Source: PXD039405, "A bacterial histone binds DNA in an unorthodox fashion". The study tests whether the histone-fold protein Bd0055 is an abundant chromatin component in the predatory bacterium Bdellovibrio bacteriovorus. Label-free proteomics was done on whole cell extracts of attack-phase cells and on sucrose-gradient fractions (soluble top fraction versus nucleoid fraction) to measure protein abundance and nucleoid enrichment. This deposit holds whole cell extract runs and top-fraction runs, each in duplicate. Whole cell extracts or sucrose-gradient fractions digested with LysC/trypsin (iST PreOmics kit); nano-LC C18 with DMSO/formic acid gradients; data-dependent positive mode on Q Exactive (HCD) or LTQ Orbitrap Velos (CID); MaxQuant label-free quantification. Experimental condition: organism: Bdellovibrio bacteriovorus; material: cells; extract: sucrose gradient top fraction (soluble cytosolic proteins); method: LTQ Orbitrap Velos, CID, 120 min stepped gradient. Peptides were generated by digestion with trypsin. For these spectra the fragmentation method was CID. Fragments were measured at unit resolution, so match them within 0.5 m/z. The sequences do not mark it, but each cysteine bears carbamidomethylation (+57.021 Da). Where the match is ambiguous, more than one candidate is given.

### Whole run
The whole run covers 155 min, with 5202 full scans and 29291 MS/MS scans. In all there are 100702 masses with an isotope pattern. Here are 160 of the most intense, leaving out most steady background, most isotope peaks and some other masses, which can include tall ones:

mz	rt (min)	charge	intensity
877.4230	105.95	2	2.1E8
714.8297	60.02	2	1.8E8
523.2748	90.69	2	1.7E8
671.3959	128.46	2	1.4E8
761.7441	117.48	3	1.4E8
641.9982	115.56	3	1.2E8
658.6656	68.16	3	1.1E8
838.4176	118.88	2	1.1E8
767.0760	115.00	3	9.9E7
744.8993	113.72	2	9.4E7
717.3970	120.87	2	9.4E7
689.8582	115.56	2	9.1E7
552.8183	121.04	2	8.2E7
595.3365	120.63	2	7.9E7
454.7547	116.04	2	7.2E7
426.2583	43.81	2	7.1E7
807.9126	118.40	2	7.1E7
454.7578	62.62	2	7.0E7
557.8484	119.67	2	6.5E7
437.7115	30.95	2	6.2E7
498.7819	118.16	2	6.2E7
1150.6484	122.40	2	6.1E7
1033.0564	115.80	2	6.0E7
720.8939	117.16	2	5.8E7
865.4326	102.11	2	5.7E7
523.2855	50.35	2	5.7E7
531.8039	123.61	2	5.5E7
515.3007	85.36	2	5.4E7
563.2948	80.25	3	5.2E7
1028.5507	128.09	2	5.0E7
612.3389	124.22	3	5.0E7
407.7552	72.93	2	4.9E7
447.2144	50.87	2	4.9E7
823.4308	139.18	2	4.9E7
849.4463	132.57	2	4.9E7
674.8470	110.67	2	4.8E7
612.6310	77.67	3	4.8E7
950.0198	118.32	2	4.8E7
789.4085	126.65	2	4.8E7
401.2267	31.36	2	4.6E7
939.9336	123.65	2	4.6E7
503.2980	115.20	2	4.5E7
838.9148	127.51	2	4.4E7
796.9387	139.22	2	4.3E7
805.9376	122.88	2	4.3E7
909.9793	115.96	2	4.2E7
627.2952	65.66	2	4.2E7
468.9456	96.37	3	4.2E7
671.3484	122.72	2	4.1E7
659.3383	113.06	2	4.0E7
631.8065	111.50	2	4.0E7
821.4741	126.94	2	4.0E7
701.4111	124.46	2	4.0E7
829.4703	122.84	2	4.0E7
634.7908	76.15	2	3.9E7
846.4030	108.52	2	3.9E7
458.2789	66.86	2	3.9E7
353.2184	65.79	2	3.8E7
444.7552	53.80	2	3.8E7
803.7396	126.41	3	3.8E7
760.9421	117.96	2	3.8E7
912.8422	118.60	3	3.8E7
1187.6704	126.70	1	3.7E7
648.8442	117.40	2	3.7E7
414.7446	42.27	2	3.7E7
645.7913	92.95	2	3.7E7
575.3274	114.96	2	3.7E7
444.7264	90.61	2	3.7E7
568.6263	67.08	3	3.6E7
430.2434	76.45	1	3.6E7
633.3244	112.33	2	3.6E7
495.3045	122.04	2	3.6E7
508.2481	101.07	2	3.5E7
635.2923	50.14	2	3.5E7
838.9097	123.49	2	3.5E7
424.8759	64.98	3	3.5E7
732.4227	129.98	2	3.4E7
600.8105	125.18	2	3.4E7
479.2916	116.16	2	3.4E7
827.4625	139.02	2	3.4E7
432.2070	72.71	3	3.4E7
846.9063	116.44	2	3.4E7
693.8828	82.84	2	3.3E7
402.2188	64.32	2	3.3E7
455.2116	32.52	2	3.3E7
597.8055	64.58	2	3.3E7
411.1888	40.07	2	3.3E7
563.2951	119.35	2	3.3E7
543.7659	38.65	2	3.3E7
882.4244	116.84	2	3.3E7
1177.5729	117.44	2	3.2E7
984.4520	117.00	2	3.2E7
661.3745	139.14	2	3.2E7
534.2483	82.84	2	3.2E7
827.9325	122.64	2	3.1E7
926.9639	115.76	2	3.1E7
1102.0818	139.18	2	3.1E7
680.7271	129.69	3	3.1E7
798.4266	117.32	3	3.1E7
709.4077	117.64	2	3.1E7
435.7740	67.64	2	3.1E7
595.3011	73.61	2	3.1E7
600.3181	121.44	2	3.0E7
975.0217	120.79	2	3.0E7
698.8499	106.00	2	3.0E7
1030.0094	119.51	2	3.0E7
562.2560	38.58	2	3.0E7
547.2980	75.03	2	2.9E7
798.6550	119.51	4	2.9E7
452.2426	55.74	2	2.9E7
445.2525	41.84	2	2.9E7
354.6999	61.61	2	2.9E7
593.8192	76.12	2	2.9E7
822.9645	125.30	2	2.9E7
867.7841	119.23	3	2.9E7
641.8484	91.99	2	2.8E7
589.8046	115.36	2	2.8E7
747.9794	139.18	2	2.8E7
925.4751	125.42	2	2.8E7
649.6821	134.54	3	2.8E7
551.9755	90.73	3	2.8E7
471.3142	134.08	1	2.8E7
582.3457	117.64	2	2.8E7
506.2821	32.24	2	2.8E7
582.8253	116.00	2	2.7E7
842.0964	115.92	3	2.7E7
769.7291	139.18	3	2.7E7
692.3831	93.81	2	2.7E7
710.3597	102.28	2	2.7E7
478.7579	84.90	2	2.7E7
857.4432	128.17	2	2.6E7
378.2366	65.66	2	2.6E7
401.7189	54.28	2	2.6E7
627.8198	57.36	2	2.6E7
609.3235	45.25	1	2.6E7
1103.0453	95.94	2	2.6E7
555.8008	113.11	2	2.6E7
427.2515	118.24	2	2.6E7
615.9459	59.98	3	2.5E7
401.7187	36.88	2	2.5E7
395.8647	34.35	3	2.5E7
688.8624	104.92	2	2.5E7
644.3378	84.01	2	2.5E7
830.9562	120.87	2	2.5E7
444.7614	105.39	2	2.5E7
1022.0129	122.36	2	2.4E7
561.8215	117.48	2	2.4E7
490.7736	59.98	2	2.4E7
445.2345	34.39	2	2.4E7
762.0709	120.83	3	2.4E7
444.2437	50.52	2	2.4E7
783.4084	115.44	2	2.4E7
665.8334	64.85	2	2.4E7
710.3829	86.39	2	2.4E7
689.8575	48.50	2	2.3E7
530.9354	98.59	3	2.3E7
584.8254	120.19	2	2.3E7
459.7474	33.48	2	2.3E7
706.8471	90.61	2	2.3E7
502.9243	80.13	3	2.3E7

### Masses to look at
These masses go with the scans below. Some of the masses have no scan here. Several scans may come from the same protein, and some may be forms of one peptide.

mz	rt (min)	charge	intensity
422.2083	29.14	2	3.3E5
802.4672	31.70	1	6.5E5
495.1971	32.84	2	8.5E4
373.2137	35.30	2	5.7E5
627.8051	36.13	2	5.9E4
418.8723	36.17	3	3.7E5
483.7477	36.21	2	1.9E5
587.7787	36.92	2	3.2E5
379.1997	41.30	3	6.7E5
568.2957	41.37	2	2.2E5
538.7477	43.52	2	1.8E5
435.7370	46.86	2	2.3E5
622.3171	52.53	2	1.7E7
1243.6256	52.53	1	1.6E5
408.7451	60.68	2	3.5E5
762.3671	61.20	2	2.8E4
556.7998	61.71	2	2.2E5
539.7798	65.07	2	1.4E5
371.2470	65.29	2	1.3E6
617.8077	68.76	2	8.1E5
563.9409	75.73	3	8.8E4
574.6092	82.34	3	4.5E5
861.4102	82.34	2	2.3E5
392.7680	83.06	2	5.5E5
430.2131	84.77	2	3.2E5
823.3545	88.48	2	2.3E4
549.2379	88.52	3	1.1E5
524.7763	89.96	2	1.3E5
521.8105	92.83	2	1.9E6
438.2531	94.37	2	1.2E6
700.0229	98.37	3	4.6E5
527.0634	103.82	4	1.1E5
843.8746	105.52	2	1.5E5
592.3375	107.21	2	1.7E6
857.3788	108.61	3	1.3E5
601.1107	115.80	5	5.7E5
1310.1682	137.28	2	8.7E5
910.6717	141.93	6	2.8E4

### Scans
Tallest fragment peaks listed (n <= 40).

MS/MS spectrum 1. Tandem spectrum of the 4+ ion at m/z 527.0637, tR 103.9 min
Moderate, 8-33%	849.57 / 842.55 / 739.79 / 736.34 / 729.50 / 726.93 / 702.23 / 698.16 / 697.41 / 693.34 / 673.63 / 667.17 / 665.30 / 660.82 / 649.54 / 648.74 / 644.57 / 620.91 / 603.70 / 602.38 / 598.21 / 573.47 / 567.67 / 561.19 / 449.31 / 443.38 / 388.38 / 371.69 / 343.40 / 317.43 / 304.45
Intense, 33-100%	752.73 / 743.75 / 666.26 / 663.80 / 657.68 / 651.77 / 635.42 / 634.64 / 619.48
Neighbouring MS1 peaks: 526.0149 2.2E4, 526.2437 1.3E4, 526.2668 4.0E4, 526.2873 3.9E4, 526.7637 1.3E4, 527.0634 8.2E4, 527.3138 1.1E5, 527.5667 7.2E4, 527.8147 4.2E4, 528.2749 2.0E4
Peak annotations: 317.43 (y3), 388.38 (y4), 602.38 (y6), 736.34 (y15²⁺), 635.42 (b6), 849.57 (b8), 673.63 (b13²⁺), 702.23 (b14²⁺), 752.73 (b15²⁺)
Possible identities: {"VGDHLILTKPLGTGTLTAGLK": "55%"}
From: Selenide, water dikinase (selD, Q6MK42), if the peptide is right

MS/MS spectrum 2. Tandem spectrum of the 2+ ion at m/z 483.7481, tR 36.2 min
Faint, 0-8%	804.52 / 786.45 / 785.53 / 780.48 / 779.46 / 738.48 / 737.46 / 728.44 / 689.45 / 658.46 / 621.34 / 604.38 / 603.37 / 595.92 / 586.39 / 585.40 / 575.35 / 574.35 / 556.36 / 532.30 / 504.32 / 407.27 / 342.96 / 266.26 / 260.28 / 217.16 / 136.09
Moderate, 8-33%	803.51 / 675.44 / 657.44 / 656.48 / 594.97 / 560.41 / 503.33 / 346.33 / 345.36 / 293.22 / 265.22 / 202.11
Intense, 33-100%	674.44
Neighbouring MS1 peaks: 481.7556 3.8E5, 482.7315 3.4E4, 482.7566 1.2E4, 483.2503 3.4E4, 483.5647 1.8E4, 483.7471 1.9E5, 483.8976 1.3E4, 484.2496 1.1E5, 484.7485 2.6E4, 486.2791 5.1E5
Peak annotations: 346.33 (y3), 560.41 (y5), 674.44 (y6), 803.51 (y7), 293.22 (b2), 407.27 (b3), 621.34 (b5), 656.48 (y6-H2O), 785.53 (y7-H2O), 603.37 (b5-H2O), 265.22 (a2), 675.44 (y6+i), 804.52 (y7+i)
Possible identities: {"YENTLAQK": "99%"}
From: Hypthetical protein (Bd2100, Q6MLB4)

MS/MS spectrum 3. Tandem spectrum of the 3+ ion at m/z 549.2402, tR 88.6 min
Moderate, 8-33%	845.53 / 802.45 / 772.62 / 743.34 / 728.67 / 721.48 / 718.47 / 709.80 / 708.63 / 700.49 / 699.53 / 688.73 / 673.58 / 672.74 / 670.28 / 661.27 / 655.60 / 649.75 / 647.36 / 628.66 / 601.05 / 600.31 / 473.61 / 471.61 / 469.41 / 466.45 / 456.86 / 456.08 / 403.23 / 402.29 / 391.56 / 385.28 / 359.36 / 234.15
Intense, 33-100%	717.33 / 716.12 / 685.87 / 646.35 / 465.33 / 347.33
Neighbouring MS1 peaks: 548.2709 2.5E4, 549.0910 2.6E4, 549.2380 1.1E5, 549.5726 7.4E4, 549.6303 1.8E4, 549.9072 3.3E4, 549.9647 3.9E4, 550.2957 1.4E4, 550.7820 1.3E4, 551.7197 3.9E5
Peak annotations: 402.29 (y3), 646.35 (y5), 717.33 (y6), 359.36 (y6²⁺), 743.34 (b6), 465.33 (b7²⁺), 385.28 (y3-NH3), 647.36 (y5+i), 718.47 (y6+i)
Possible identities: {"NDNHDFWADENLR": "90%"}
From: Tyrosine specific protein phosphatase (Bd0771, Q6MPS3)

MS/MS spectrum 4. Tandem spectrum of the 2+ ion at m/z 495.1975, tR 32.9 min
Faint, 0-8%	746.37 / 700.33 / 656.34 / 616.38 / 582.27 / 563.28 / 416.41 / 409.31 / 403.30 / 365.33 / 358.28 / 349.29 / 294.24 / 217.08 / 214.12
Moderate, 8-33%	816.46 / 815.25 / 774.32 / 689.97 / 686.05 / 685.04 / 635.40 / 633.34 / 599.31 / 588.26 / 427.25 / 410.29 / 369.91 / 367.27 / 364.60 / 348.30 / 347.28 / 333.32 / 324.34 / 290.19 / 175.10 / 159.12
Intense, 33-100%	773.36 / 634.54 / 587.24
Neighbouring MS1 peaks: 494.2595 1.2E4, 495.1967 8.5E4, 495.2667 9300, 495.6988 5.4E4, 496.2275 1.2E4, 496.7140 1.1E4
Peak annotations: 175.10 (y1), 290.19 (y2), 427.25 (y3), 587.24 (y4), 294.24 (y4²⁺), 773.36 (y5), 217.08 (b2), 403.30 (b3), 563.28 (b4), 700.33 (b5), 815.25 (b6), 409.31 (y3-H2O), 410.29 (y3-NH3), 159.12 (Imm-W), 588.26 (y4+i), 774.32 (y5+i)
Possible identities: {"TDWCHDR": "99%"}
From: rRNA methyltransferase (Bd0690, Q6MPZ8)

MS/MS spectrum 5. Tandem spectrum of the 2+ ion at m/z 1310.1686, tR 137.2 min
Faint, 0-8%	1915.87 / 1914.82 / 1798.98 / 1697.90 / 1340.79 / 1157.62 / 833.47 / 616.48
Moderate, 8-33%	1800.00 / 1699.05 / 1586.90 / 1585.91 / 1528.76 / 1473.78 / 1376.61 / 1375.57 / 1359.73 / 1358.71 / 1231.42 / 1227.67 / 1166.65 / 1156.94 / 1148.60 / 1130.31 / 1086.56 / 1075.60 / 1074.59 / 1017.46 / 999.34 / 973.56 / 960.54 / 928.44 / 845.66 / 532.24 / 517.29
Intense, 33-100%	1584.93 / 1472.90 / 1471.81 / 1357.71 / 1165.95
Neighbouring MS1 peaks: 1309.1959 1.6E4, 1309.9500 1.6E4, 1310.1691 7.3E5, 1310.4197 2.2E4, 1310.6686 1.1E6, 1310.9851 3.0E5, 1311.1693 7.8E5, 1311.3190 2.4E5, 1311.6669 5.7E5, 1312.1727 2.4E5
Peak annotations: none made
Possible identities: unknown

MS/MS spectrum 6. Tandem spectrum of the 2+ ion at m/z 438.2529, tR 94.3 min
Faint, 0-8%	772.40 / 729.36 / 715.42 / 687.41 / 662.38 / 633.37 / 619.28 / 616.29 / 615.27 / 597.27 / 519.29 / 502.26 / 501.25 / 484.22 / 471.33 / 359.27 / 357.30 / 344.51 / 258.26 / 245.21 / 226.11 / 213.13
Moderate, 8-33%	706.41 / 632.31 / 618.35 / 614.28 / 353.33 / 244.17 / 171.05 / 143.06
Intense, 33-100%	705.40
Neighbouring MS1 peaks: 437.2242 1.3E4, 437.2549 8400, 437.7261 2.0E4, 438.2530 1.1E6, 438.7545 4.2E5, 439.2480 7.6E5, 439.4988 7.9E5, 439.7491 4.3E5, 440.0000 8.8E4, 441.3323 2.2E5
Peak annotations: 244.17 (y2), 357.30 (y3), 471.33 (y4), 618.35 (y5), 705.40 (y6), 353.33 (y6²⁺), 171.05 (b2), 258.26 (b3), 519.29 (b5), 632.31 (b6), 729.36 (b7), 226.11 (y2-H2O), 614.28 (b6-H2O), 143.06 (a2), 619.28 (y5+i), 633.37 (b6+i), 706.41 (y6+i)
Possible identities: {"GISFNLPK": "50%", "GISFNIPK": "50%"}
Mass alone cannot separate the I and L versions.
From: ABC-type dipeptide transport system, ATPase component (dppD, Q6MNM5)

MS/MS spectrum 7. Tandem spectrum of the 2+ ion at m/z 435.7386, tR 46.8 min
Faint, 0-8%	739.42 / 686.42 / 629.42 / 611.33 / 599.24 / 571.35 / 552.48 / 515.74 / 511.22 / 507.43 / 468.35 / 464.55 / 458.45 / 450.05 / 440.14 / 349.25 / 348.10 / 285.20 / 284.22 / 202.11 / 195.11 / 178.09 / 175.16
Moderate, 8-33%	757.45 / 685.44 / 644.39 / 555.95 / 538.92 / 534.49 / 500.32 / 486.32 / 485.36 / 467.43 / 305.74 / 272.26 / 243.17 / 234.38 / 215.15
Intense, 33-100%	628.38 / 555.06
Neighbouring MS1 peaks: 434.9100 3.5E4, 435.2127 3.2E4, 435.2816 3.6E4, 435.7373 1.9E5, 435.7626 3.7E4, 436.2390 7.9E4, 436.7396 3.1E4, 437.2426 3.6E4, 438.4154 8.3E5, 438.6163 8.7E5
Peak annotations: 175.16 (y1), 272.26 (y2), 500.32 (y4), 628.38 (y5), 757.45 (y6), 243.17 (b2), 599.24 (b5), 611.33 (y5-NH3), 305.74 (y5-H2O²⁺), 739.42 (y6-H2O), 215.15 (a2), 571.35 (a5), 629.42 (y5+i)
Possible identities: {"IEQDIPR": "95%"}
From: rRNA methyltransferase (Bd0690, Q6MPZ8)

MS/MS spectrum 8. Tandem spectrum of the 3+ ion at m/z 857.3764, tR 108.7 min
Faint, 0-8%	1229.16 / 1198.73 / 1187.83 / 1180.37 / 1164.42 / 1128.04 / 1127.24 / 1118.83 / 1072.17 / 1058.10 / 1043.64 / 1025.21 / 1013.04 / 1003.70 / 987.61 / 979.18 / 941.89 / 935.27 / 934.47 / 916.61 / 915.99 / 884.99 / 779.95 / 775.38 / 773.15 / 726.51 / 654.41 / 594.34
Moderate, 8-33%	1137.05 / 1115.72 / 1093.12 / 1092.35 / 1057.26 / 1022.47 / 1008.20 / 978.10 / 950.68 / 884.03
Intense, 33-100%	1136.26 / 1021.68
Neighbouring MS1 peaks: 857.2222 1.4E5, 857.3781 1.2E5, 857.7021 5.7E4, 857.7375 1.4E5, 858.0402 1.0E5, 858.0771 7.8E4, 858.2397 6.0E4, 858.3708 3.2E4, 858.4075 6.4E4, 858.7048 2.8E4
Peak annotations: 726.51 (y12²⁺), 884.03 (y15²⁺), 934.47 (y16²⁺), 978.10 (y17²⁺), 1021.68 (y18²⁺), 1057.26 (y19²⁺), 1092.35 (y20²⁺), 1136.26 (y21²⁺), 1229.16 (y22²⁺), 915.99 (b18²⁺), 1198.73 (b22²⁺)
Possible identities: {"IWSAASSTGEEAHSLGM[Oxidation]VCEEFR": "90%"}
From: protein-glutamate O-methyltransferase (cheR, Q6MJE8)

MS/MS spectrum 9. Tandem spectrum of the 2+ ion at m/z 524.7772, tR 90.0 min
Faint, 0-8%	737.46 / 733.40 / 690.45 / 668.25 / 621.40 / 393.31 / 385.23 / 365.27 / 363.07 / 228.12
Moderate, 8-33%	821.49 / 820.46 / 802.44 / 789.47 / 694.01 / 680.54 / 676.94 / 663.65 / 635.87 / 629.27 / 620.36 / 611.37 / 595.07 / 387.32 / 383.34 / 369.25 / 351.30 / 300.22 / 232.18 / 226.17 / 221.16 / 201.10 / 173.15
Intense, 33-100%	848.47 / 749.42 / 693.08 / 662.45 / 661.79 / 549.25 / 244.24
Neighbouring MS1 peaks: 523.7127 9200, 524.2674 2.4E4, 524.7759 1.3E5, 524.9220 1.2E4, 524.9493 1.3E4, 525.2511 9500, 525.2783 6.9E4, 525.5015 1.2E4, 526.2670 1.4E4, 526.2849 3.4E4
Peak annotations: 232.18 (y2), 363.07 (y3), 549.25 (y5), 662.45 (y6), 749.42 (y7), 848.47 (y8), 201.10 (b2), 300.22 (b3), 387.32 (b4), 629.27 (b6), 369.25 (b4-H2O), 611.37 (b6-H2O), 668.25 (b7-H2O), 173.15 (a2), 789.47 (a8)
Possible identities: {"SIVSIEGMGR": "99%"}
From: Gene product involved in ubiquinone production (aarF, Q6MQN8)

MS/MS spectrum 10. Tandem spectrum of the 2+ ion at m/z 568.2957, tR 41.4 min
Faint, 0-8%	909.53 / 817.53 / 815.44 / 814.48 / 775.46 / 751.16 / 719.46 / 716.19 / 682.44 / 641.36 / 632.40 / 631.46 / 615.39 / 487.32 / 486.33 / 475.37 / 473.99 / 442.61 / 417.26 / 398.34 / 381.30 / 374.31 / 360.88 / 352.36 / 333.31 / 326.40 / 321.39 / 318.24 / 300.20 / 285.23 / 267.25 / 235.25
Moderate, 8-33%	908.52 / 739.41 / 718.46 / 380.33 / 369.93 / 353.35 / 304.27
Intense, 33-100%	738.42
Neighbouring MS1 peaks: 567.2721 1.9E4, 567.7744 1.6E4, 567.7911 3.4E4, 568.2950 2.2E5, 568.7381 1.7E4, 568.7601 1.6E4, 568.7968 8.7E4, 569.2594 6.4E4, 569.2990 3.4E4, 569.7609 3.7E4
Peak annotations: 304.27 (y2), 641.36 (y5), 738.42 (y6), 369.93 (y6²⁺), 908.52 (y8), 285.23 (b3), 398.34 (b4), 632.40 (b6), 486.33 (y4-H2O), 487.32 (y4-NH3), 267.25 (b3-H2O), 380.33 (b4-H2O), 615.39 (b6-NH3), 814.48 (b8-H2O), 815.44 (b8-NH3), 739.41 (y6+i), 909.53 (y8+i)
Possible identities: {"QVGIPHAEER": "99%"}
From: ABC-type dipeptide transport system, ATPase component (dppD, Q6MNM5)

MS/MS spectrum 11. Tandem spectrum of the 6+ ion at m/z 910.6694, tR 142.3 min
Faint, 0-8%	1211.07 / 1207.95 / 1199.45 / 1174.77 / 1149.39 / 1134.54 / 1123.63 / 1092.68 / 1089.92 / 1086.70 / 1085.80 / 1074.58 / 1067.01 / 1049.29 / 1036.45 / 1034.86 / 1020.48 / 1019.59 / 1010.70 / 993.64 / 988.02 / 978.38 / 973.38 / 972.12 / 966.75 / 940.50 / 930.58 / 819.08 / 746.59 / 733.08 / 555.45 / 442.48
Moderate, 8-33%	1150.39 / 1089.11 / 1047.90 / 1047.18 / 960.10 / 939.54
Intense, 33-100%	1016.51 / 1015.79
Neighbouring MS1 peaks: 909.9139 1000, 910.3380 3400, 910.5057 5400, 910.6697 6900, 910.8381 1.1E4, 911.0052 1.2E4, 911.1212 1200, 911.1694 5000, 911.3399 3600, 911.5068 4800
Peak annotations: none made
Possible identities: no confident match

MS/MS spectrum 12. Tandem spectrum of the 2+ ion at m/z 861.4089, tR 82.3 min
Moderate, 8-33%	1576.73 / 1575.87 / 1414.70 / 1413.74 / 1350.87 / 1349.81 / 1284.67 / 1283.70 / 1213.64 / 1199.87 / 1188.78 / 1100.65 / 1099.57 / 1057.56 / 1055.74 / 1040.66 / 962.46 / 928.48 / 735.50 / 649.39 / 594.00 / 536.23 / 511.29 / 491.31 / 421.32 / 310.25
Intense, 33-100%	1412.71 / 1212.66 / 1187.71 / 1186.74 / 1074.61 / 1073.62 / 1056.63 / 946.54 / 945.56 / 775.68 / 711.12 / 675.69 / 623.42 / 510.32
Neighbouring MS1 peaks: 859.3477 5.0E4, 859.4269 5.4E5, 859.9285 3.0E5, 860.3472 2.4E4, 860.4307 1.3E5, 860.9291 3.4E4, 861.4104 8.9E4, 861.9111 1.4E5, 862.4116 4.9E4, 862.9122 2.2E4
Peak annotations: 310.25 (y2), 510.32 (y4), 623.42 (y5), 945.56 (y8), 1073.62 (y9), 1186.74 (y10), 594.00 (y10²⁺), 1349.81 (y11), 675.69 (y11²⁺), 711.12 (y12²⁺), 775.68 (y13²⁺), 536.23 (b5), 649.39 (b6), 962.46 (b9), 1099.57 (b10), 1212.66 (b11), 1283.70 (b12), 1412.71 (b13), 1575.87 (b14), 421.32 (y3-H2O), 928.48 (y8-NH3), 1056.63 (y9-NH3), 511.29 (y4+i), 946.54 (y8+i), 1057.56 (y9-NH3+i), 1074.61 (y9+i), 1100.65 (b10+i), 1187.71 (y10+i), 1213.64 (b11+i), 1284.67 (b12+i), 1350.87 (y11+i), 1413.74 (b13+i), 1576.73 (b14+i)
Possible identities: {"GDEAYLQNAHIAEYK": "99%"}
From: SsrA-binding protein (smpB, Q6MQ46)

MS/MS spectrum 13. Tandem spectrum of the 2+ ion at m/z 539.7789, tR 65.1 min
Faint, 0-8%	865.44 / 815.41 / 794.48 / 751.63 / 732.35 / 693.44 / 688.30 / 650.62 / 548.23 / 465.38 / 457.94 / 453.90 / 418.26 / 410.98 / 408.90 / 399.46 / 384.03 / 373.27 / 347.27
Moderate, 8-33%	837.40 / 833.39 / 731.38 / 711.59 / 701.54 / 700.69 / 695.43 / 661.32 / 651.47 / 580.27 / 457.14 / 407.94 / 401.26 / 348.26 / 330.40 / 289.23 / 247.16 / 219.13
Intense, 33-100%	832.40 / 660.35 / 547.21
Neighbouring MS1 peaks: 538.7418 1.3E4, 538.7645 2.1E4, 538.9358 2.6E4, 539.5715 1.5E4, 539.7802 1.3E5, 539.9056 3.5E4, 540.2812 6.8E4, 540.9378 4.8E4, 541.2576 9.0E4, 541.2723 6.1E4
Peak annotations: 289.23 (y2), 418.26 (y3), 547.21 (y4), 660.35 (y5), 731.38 (y6), 832.40 (y7), 247.16 (b2), 348.26 (b3), 815.41 (y7-NH3), 407.94 (y7-H2O²⁺), 401.26 (b4-H2O), 219.13 (a2), 548.23 (y4+i), 732.35 (y6+i), 833.39 (y7+i)
Possible identities: {"FVTAIEENR": "99%"}
From: Hypthetical protein (Bd2100, Q6MLB4)

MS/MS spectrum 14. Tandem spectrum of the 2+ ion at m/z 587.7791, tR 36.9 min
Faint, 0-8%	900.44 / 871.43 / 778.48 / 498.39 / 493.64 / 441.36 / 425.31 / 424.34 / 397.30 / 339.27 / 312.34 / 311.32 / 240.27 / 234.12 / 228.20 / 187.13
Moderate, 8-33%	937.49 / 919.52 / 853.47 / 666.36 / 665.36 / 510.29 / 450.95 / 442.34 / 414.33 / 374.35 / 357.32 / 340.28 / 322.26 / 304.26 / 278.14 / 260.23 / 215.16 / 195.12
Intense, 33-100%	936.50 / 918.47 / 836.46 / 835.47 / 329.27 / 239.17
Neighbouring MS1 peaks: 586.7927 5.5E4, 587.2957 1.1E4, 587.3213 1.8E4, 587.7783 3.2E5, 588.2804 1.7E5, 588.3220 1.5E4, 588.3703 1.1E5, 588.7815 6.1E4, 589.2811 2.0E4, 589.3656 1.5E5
Peak annotations: 304.26 (y2), 665.36 (y5), 778.48 (y6), 835.47 (y7), 936.50 (y8), 239.17 (b2), 340.28 (b3), 397.30 (b4), 510.29 (b5), 871.43 (b8), 322.26 (b3-H2O), 853.47 (b8-H2O), 666.36 (y5+i), 836.46 (y7+i), 937.49 (y8+i)
Possible identities: {"THTGITMEER": "99%"}
From: protein-glutamate O-methyltransferase (cheR, Q6MJE8)

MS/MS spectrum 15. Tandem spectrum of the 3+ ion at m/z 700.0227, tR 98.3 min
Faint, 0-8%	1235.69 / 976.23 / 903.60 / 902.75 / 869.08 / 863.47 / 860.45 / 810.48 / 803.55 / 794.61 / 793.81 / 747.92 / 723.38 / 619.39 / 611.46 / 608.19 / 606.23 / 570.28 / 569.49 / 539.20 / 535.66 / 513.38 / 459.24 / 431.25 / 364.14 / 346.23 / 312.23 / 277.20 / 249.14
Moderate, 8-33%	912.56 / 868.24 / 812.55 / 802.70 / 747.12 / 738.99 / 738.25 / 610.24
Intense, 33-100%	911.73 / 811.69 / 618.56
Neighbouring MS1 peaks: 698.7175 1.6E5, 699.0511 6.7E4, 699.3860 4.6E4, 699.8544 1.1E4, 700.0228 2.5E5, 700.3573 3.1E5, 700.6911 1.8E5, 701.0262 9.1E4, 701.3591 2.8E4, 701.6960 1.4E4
Peak annotations: 312.23 (y2), 539.20 (y4), 610.24 (y5), 723.38 (y6), 810.48 (y7), 513.38 (y10²⁺), 1235.69 (y12), 618.56 (y12²⁺), 747.12 (y14²⁺), 811.69 (y15²⁺), 868.24 (y16²⁺), 911.73 (y17²⁺), 608.19 (y17³⁺), 976.23 (y18²⁺), 277.20 (b2), 364.14 (b3), 606.23 (b5), 802.70 (y15-H2O²⁺), 346.23 (b3-H2O), 459.24 (b4-H2O), 249.14 (a2), 738.25 (y14-H2O²⁺ or y14-NH3²⁺)
Possible identities: {"FESIEQEPLGSASIAQVHR": "99%"}
From: Gene product involved in ubiquinone production (aarF, Q6MQN8)

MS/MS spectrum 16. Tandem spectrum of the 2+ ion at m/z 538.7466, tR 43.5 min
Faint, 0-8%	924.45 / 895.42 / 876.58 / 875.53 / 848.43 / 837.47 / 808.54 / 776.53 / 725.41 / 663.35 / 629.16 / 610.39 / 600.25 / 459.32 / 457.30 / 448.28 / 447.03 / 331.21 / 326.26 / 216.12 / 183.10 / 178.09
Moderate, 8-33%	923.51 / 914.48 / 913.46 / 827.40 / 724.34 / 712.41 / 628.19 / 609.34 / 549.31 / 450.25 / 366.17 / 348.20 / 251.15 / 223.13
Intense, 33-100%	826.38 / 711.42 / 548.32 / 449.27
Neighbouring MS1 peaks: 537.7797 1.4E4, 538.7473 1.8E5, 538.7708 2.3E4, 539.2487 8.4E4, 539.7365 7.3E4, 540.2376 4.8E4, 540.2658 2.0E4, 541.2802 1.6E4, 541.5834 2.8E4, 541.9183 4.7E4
Peak annotations: 348.20 (y3), 449.27 (y4), 548.32 (y5), 711.42 (y6), 826.38 (y7), 913.46 (y8), 457.30 (y8²⁺), 251.15 (b2), 366.17 (b3), 628.19 (b5), 331.21 (y3-NH3), 808.54 (y7-H2O), 895.42 (y8-H2O), 223.13 (a2), 600.25 (a5), 450.25 (y4+i), 549.31 (y5+i), 629.16 (b5+i), 712.41 (y6+i), 827.40 (y7+i), 914.48 (y8+i)
Possible identities: {"YSDYVTNSK": "99%"}
From: Hypthetical protein (Bd2100, Q6MLB4)

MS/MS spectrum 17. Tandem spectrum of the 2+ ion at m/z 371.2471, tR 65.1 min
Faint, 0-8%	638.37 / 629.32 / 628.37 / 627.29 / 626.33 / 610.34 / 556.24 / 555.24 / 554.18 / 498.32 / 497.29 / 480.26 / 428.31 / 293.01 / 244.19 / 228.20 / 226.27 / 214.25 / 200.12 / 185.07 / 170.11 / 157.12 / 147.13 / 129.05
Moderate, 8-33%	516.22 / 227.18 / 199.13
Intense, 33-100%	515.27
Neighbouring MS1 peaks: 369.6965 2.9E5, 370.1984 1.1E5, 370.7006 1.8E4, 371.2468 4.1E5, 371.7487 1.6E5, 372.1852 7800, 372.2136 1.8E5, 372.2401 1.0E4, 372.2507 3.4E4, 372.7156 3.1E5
Peak annotations: 147.13 (y1), 244.19 (y2), 428.31 (y4), 515.27 (y5), 628.37 (y6), 227.18 (b2), 497.29 (y5-H2O), 610.34 (y6-H2O), 480.26 (b5-H2O), 199.13 (a2), 516.22 (y5+i), 629.32 (y6+i)
Possible identities: {"LLSAIPK": "99%"}
From: ABC-type dipeptide transport system, ATPase component (dppD, Q6MNM5)

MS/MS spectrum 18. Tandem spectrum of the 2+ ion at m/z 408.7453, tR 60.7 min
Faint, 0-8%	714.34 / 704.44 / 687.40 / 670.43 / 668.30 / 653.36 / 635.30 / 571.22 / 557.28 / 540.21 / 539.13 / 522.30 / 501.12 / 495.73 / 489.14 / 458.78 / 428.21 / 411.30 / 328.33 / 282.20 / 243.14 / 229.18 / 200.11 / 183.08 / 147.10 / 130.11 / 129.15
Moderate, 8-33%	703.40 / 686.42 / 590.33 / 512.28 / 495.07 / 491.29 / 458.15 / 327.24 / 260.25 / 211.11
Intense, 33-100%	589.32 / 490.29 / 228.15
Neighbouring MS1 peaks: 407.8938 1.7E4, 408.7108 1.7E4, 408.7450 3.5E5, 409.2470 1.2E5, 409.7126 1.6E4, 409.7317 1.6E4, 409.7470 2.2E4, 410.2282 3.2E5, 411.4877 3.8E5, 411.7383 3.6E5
Peak annotations: 147.10 (y1), 260.25 (y2), 490.29 (y4), 589.32 (y5), 703.40 (y6), 228.15 (b2), 327.24 (b3), 428.21 (b4), 557.28 (b5), 670.43 (b6), 129.15 (y1-H2O), 243.14 (y2-NH3), 686.42 (y6-NH3), 211.11 (b2-NH3), 411.30 (b4-NH3), 540.21 (b5-NH3), 653.36 (b6-NH3), 200.11 (a2), 491.29 (y4+i), 590.33 (y5+i), 687.40 (y6-NH3+i), 704.44 (y6+i)
Possible identities: {"LNVTEIK": "99%"}
From: Gene product involved in ubiquinone production (aarF, Q6MQN8)

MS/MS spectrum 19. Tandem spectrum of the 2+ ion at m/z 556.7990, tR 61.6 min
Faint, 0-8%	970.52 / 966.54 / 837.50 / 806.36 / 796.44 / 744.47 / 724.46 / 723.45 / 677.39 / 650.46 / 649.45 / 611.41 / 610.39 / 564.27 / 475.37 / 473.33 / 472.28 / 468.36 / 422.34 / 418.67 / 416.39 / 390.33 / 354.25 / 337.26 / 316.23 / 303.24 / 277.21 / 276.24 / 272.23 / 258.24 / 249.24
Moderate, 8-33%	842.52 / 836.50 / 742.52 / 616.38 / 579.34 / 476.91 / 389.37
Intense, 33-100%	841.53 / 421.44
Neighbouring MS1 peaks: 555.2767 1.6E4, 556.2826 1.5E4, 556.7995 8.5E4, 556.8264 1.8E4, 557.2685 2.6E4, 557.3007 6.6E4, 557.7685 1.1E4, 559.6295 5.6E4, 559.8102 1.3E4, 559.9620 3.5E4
Peak annotations: 276.24 (y2), 389.37 (y3), 616.38 (y5), 744.47 (y6), 841.53 (y7), 421.44 (y7²⁺), 970.52 (y8), 272.23 (b3), 724.46 (b7), 837.50 (b8), 966.54 (b9), 258.24 (y2-H2O), 476.91 (y8-H2O²⁺), 842.52 (y7+i)
Possible identities: {"AAEPQNLIEK": "99%"}
From: rRNA methyltransferase (Bd0690, Q6MPZ8)

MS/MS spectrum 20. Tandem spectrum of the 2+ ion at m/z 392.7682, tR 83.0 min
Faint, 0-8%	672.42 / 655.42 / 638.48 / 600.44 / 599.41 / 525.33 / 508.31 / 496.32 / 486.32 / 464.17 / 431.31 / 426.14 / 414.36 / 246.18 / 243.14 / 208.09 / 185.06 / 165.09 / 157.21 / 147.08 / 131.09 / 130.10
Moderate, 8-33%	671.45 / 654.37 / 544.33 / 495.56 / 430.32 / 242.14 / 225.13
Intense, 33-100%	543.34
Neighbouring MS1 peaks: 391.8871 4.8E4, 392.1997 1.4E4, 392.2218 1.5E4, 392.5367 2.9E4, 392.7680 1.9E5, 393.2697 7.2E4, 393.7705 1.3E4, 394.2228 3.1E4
Peak annotations: 147.08 (y1), 246.18 (y2), 430.32 (y4), 543.34 (y5), 671.45 (y6), 242.14 (b2), 654.37 (y6-NH3), 225.13 (b2-NH3), 431.31 (y4+i), 544.33 (y5+i), 655.42 (y6-NH3+i), 672.42 (y6+i)
Possible identities: {"LQIALVK": "99%"}
From: SsrA-binding protein (smpB, Q6MQ46)

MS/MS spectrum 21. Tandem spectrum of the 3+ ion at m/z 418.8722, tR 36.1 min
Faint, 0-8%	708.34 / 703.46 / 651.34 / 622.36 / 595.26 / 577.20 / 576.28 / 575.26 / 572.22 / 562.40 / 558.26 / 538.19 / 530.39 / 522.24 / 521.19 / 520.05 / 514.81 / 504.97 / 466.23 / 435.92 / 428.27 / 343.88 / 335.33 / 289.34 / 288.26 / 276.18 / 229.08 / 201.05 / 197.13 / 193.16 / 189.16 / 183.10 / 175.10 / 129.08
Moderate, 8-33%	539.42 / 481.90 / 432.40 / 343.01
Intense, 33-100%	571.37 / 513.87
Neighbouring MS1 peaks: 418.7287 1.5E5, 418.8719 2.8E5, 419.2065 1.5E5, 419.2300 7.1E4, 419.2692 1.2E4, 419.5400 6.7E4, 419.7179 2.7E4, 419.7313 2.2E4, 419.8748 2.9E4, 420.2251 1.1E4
Peak annotations: 175.10 (y1), 288.26 (y2), 522.24 (y4), 335.33 (y5²⁺), 432.40 (y7²⁺), 513.87 (y8²⁺), 343.01 (y8³⁺), 571.37 (y9²⁺), 229.08 (b2), 201.05 (a2)
Possible identities: {"LDYGHM[Oxidation]HPIR": "99%"}
From: ABC-type dipeptide transport system, ATPase component (dppD, Q6MNM5)

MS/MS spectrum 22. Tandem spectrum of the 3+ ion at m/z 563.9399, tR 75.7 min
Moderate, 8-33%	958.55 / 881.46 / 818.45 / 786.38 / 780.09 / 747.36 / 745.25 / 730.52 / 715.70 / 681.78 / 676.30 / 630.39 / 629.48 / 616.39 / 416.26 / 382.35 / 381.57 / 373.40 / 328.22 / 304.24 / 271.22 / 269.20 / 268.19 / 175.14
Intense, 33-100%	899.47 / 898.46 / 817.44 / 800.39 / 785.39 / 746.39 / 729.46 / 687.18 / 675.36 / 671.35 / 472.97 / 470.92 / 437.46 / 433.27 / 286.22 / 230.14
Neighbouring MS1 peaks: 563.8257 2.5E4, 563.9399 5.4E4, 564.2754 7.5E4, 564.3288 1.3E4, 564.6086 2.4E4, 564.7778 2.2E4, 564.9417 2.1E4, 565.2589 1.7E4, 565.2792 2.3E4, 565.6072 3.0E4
Peak annotations: 175.14 (y1), 304.24 (y2), 433.27 (y3), 675.36 (y5), 746.39 (y6), 817.44 (y7), 745.25 (b6), 373.40 (b6²⁺), 437.46 (b7²⁺), 472.97 (b8²⁺), 629.48 (b11²⁺), 416.26 (y3-NH3), 676.30 (y5+i), 747.36 (y6+i), 818.45 (y7+i)
Possible identities: {"[Acetyl]-M[Oxidation]EKVQAQAAELEER": "98%"}
From: Small ribosomal subunit protein uS5 (rpsE, Q6MJ29)

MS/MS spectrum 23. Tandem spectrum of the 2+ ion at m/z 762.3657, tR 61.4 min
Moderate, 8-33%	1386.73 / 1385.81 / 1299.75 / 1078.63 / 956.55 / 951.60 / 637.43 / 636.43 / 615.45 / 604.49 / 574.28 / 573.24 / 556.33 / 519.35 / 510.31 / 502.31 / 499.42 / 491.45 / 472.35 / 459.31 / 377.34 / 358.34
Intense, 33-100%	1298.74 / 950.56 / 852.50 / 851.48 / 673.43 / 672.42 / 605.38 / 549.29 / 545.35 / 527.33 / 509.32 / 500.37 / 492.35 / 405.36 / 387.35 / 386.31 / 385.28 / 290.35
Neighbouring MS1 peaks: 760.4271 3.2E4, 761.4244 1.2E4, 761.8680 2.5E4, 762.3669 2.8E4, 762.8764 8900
Peak annotations: none made
Possible identities: unidentified

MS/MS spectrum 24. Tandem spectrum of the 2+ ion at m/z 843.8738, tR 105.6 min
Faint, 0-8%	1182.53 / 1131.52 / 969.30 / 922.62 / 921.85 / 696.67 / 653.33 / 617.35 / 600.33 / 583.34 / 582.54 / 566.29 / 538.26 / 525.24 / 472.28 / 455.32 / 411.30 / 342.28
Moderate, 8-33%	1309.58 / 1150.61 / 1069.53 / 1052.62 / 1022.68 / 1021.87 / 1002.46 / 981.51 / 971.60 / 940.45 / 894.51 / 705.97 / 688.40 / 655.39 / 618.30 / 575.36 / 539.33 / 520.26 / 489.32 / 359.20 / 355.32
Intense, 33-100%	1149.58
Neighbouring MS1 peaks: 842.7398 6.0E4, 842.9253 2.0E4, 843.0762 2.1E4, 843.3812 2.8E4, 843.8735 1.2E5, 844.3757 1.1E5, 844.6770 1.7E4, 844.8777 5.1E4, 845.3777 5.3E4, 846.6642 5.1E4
Peak annotations: 489.32 (y4), 618.30 (y5), 894.51 (y7), 981.51 (y8), 1052.62 (y9), 1149.58 (y10), 575.36 (y10²⁺), 1309.58 (y11), 655.39 (y11²⁺), 705.97 (y12²⁺), 538.26 (b4), 940.45 (b8), 1069.53 (b9), 472.28 (y4-NH3), 600.33 (y5-H2O), 1131.52 (y10-H2O), 566.29 (y10-H2O²⁺), 520.26 (b4-H2O), 617.35 (b5-H2O), 688.40 (b6-H2O), 1150.61 (y10+i)
Possible identities: {"EFTCPASFEESINR": "99%"}
From: rRNA methyltransferase (Bd0690, Q6MPZ8)

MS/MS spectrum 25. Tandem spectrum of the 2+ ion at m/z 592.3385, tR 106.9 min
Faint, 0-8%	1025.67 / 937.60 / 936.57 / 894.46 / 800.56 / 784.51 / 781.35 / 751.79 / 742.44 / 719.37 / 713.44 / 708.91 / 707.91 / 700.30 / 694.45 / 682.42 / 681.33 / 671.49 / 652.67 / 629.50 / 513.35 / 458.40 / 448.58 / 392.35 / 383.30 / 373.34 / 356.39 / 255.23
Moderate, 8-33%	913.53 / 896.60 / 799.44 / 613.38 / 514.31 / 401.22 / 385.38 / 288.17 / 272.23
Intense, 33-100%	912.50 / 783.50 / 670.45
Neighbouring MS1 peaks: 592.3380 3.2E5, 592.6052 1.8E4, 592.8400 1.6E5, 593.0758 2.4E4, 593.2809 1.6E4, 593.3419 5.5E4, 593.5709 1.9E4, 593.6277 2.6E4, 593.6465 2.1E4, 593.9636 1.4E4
Peak annotations: 272.23 (y2), 385.38 (y3), 613.38 (y5), 670.45 (y6), 783.50 (y7), 392.35 (y7²⁺), 896.60 (y8), 1025.67 (y9), 513.35 (y9²⁺), 288.17 (b3), 401.22 (b4), 514.31 (b5), 700.30 (b7), 799.44 (b8), 912.50 (b9), 255.23 (y2-NH3), 682.42 (b7-H2O), 781.35 (b8-H2O), 894.46 (b9-H2O), 373.34 (a4), 671.49 (y6+i), 784.51 (y7+i), 800.56 (b8+i), 913.53 (b9+i)
Possible identities: {"SAEIIGEVLPR": "99%"}
From: Selenide, water dikinase (selD, Q6MK42)

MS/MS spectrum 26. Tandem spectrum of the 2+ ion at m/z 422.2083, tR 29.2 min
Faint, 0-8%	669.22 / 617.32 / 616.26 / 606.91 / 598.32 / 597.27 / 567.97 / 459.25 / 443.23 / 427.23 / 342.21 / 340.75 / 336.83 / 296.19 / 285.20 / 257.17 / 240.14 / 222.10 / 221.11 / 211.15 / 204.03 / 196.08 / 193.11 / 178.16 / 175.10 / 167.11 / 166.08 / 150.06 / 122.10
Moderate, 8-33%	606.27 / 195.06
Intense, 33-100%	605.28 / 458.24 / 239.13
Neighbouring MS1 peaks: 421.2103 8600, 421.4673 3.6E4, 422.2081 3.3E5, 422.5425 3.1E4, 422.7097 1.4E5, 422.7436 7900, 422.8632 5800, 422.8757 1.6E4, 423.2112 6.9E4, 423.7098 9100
Peak annotations: 175.10 (y1), 458.24 (y4), 605.28 (y5), 239.13 (b2), 443.23 (b4), 669.22 (b6), 221.11 (b2-H2O), 459.25 (y4+i), 606.27 (y5+i)
Possible identities: {"THFGPER": "98%"}
From: Gene product involved in ubiquinone production (aarF, Q6MQN8)

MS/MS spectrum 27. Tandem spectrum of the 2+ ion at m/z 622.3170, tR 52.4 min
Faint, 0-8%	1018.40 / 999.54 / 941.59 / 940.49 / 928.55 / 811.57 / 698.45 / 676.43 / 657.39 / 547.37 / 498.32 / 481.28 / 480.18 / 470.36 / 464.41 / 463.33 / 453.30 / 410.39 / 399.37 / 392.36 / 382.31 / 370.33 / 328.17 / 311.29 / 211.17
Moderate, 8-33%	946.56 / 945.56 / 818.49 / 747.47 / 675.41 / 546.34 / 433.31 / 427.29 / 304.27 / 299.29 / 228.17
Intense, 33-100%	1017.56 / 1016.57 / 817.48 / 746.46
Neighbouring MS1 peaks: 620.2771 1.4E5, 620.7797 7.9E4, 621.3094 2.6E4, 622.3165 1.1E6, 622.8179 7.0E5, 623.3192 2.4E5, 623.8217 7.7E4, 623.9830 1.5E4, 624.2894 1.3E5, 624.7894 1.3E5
Against scan 22, the neutral mass is about 446.18 Da lighter. Recurring here: that scan's y2, y3, y5, y6 and y7. Moved by the same mass: scan 22's b6 to 299.29 (b3 here).
Peak annotations: 304.27 (y2), 433.31 (y3), 546.34 (y4), 675.41 (y5), 746.46 (y6), 817.48 (y7), 945.56 (y8), 1016.57 (y9), 228.17 (b2), 299.29 (b3), 427.29 (b4), 498.32 (b5), 698.45 (b7), 811.57 (b8), 940.49 (b9), 657.39 (y5-H2O), 928.55 (y8-NH3), 999.54 (y9-NH3), 211.17 (b2-NH3), 410.39 (b4-NH3), 481.28 (b5-NH3), 399.37 (a4), 470.36 (a5), 547.37 (y4+i), 676.43 (y5+i), 747.47 (y6+i), 818.49 (y7+i), 941.59 (b9+i), 946.56 (y8+i), 1017.56 (y9+i)
Possible identities: {"VQAQAAELEER": "99%"}
From: Small ribosomal subunit protein uS5 (rpsE, Q6MJ29)

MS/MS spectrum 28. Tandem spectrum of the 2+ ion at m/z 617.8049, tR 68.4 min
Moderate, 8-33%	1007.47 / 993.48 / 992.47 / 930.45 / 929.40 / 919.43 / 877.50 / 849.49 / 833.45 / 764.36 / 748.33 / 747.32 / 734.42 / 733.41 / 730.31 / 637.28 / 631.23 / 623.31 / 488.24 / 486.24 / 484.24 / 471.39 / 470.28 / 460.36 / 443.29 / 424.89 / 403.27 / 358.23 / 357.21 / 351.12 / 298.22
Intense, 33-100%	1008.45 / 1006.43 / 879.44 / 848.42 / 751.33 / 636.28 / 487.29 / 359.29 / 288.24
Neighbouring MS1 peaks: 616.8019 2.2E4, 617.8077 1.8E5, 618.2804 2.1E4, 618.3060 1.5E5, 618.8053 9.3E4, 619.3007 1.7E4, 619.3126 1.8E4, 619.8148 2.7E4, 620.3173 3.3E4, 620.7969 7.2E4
Peak annotations: 288.24 (y2), 359.29 (y3), 487.29 (y4), 733.41 (y6), 848.42 (y7), 424.89 (y7²⁺), 919.43 (y8), 460.36 (y8²⁺), 1006.43 (y9), 748.33 (b7), 470.28 (y4-NH3), 298.22 (b3-H2O), 484.24 (b5-H2O), 631.23 (b6-H2O), 730.31 (b7-H2O), 929.40 (b9-H2O), 488.24 (y4+i), 734.42 (y6+i), 849.49 (y7+i), 930.45 (b9-H2O+i), 1007.47 (y9+i)
Possible identities: {"EVSADM[Oxidation]VQALR": "90%"}
From: Selenide, water dikinase (selD, Q6MK42)

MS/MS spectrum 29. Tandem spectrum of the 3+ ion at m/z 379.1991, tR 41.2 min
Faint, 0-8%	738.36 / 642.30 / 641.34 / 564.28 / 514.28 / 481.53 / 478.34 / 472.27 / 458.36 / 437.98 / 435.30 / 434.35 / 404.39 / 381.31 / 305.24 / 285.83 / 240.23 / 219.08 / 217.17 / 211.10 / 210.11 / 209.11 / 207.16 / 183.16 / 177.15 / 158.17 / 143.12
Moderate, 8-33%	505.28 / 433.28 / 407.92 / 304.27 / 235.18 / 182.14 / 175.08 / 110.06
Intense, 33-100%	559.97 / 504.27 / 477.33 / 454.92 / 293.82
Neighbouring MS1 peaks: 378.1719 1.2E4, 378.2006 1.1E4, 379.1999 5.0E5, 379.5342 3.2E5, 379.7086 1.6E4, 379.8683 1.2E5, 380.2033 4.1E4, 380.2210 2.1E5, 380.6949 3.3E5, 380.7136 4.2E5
The same neutral mass as scan 10, in a different charge state and at about the same time. Recurring here: scan 10's y2, y5 and y6.
Peak annotations: 175.08 (y1), 304.27 (y2), 433.28 (y3), 217.17 (y3²⁺), 504.27 (y4), 641.34 (y5), 738.36 (y6), 454.92 (y8²⁺), 158.17 (y1-NH3), 210.11 (b2-H2O), 381.31 (b4-NH3), 477.33 (b5-H2O), 407.92 (b8-H2O²⁺), 472.27 (b9-H2O²⁺), 110.06 (Imm-H), 434.35 (y3+i), 505.28 (y4+i), 642.30 (y5+i)
Possible identities: {"QVGIPHAEER": "99%"}
From: ABC-type dipeptide transport system, ATPase component (dppD, Q6MNM5)

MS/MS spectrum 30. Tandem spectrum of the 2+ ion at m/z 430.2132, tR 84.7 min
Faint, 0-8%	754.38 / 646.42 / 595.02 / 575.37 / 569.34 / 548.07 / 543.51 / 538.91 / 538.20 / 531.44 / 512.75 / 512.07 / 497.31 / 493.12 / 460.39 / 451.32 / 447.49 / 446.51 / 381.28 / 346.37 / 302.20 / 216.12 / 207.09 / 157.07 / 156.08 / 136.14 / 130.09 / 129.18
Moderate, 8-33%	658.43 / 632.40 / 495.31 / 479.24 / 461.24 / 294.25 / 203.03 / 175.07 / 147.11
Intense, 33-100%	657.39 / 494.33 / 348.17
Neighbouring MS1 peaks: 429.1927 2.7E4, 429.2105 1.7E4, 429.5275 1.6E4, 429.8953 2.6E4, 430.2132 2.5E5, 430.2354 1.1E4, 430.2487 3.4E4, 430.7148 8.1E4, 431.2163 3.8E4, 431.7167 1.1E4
Peak annotations: 147.11 (y1), 294.25 (y2), 381.28 (y3), 494.33 (y4), 657.39 (y5), 203.03 (b2), 479.24 (b4), 129.18 (y1-H2O), 130.09 (y1-NH3), 348.17 (b3-H2O), 461.24 (b4-H2O), 175.07 (a2), 136.14 (Imm-Y), 495.31 (y4+i), 658.43 (y5+i)
Possible identities: {"DSYISFK": "99%"}
From: SsrA-binding protein (smpB, Q6MQ46)

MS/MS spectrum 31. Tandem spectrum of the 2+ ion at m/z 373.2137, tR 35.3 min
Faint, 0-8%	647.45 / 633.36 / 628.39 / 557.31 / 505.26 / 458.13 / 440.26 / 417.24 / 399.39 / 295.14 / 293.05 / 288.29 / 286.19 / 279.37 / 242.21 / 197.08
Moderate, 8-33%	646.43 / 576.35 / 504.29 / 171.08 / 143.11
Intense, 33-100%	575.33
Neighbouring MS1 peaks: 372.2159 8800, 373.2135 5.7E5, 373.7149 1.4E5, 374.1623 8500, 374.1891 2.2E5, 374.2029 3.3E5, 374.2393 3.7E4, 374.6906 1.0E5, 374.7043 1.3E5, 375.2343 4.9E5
Peak annotations: 288.29 (y2), 417.24 (y3), 504.29 (y4), 575.33 (y5), 646.43 (y6), 171.08 (b2), 242.21 (b3), 557.31 (y5-H2O), 628.39 (y6-H2O), 440.26 (b5-H2O), 143.11 (a2), 505.26 (y4+i), 576.35 (y5+i), 647.45 (y6+i)
Possible identities: {"VAASELR": "99%"}
From: Selenide, water dikinase (selD, Q6MK42)

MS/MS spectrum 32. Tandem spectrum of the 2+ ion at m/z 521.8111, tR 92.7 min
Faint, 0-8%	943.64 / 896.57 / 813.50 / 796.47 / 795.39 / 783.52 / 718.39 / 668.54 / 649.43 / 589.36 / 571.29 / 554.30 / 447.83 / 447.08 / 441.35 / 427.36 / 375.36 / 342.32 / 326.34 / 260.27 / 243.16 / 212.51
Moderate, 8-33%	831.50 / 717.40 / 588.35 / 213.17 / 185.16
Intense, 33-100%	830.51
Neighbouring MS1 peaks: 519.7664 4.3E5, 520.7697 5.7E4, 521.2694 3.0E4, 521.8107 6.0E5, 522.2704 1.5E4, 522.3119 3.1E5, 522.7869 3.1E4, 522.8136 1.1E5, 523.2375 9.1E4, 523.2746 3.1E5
Peak annotations: 260.27 (y2), 588.35 (y5), 717.40 (y6), 830.51 (y7), 213.17 (b2), 326.34 (b3), 554.30 (b5), 783.52 (b7), 896.57 (b8), 243.16 (y2-NH3), 185.16 (a2), 589.36 (y5+i), 718.39 (y6+i), 831.50 (y7+i)
Possible identities: {"VILEVNDLK": "99%"}
From: ABC-type dipeptide transport system, ATPase component (dppD, Q6MNM5)

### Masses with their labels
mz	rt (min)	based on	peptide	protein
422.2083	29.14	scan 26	THFGPER	aarF
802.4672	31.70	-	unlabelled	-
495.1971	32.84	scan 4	TDWCHDR	rRNA methyltransferase (Q6MPZ8)
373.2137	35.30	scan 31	VAASELR	selD
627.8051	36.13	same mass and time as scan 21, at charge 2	LDYGHM[Oxidation]HPIR	dppD
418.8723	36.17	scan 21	LDYGHM[Oxidation]HPIR	dppD
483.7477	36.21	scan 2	YENTLAQK	Hypthetical protein (Q6MLB4)
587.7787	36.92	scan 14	THTGITMEER	cheR
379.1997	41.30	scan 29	QVGIPHAEER	dppD
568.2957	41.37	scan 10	QVGIPHAEER	dppD
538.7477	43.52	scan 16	YSDYVTNSK	Hypthetical protein (Q6MLB4)
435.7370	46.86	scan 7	IEQDIPR	rRNA methyltransferase (Q6MPZ8)
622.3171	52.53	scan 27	VQAQAAELEER	rpsE
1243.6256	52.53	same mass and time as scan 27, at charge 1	VQAQAAELEER	rpsE
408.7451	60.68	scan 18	LNVTEIK	aarF
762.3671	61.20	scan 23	unlabelled	-
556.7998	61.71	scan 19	AAEPQNLIEK	rRNA methyltransferase (Q6MPZ8)
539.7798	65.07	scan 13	FVTAIEENR	Hypthetical protein (Q6MLB4)
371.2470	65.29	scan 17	LLSAIPK	dppD
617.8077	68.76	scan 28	EVSADM[Oxidation]VQALR	selD
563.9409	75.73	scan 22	[Acetyl]-M[Oxidation]EKVQAQAAELEER	rpsE
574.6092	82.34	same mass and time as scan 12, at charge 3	GDEAYLQNAHIAEYK	smpB
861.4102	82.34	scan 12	GDEAYLQNAHIAEYK	smpB
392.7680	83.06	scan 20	LQIALVK	smpB
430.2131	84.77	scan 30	DSYISFK	smpB
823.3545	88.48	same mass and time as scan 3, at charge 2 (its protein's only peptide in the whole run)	NDNHDFWADENLR	Tyrosine specific protein phosphatase (Q6MPS3) (rests on one peptide)
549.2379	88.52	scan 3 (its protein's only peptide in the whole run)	NDNHDFWADENLR	Tyrosine specific protein phosphatase (Q6MPS3) (rests on one peptide)
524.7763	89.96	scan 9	SIVSIEGMGR	aarF
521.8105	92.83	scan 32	VILEVNDLK	dppD
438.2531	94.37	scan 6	GISFNLPK (I or L uncertain)	dppD
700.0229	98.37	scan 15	FESIEQEPLGSASIAQVHR	aarF
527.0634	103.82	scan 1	VGDHLILTKPLGTGTLTAGLK (uncertain)	selD, if the peptide is right
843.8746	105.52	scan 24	EFTCPASFEESINR	rRNA methyltransferase (Q6MPZ8)
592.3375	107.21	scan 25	SAEIIGEVLPR	selD
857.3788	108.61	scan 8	IWSAASSTGEEAHSLGM[Oxidation]VCEEFR	cheR
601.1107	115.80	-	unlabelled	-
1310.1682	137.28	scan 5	unlabelled	-
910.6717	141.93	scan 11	unlabelled	-

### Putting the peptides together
- Scans 2, 13 and 16: 3 peptides of Hypthetical protein (Bd2100, Q6MLB4). These scans cover residues 144-152, 221-229 and 254-261 of its 558 residues.
- Scans 4, 7, 19 and 24: 4 peptides of rRNA methyltransferase (Bd0690, Q6MPZ8). These scans cover residues 4-17, 121-130, 225-231 and 306-312 of its 338 residues.
- Scans 6, 10, 17, 21, 29 and 32: 5 peptides of ABC-type dipeptide transport system, ATPase component (dppD, Q6MNM5). These scans cover residues 28-35, 140-149, 303-311, 382-391 and 555-561 of its 569 residues.
- Scans 8 and 14: 2 peptides of protein-glutamate O-methyltransferase (cheR, Q6MJE8). These scans cover residues 22-31 and 109-131 of its 274 residues.
- Scans 9, 15, 18 and 26: 4 peptides of Gene product involved in ubiquinone production (aarF, Q6MQN8). These scans cover residues 80-98, 361-370, 392-398 and 437-443 of its 510 residues.
- Scans 12, 20 and 30: 3 peptides of SsrA-binding protein (smpB, Q6MQ46). These scans cover residues 47-68 and 118-124 of its 152 residues.
- Scans 22 and 27: 2 peptides of Small ribosomal subunit protein uS5 (rpsE, Q6MJ29). These scans cover residues 1-14 of its 152 residues.
- Scans 25, 28 and 31: 3 peptides of Selenide, water dikinase (selD, Q6MK42). These scans cover residues 21-27, 316-326 and 331-341 of its 350 residues. Scan 1 may belong here too.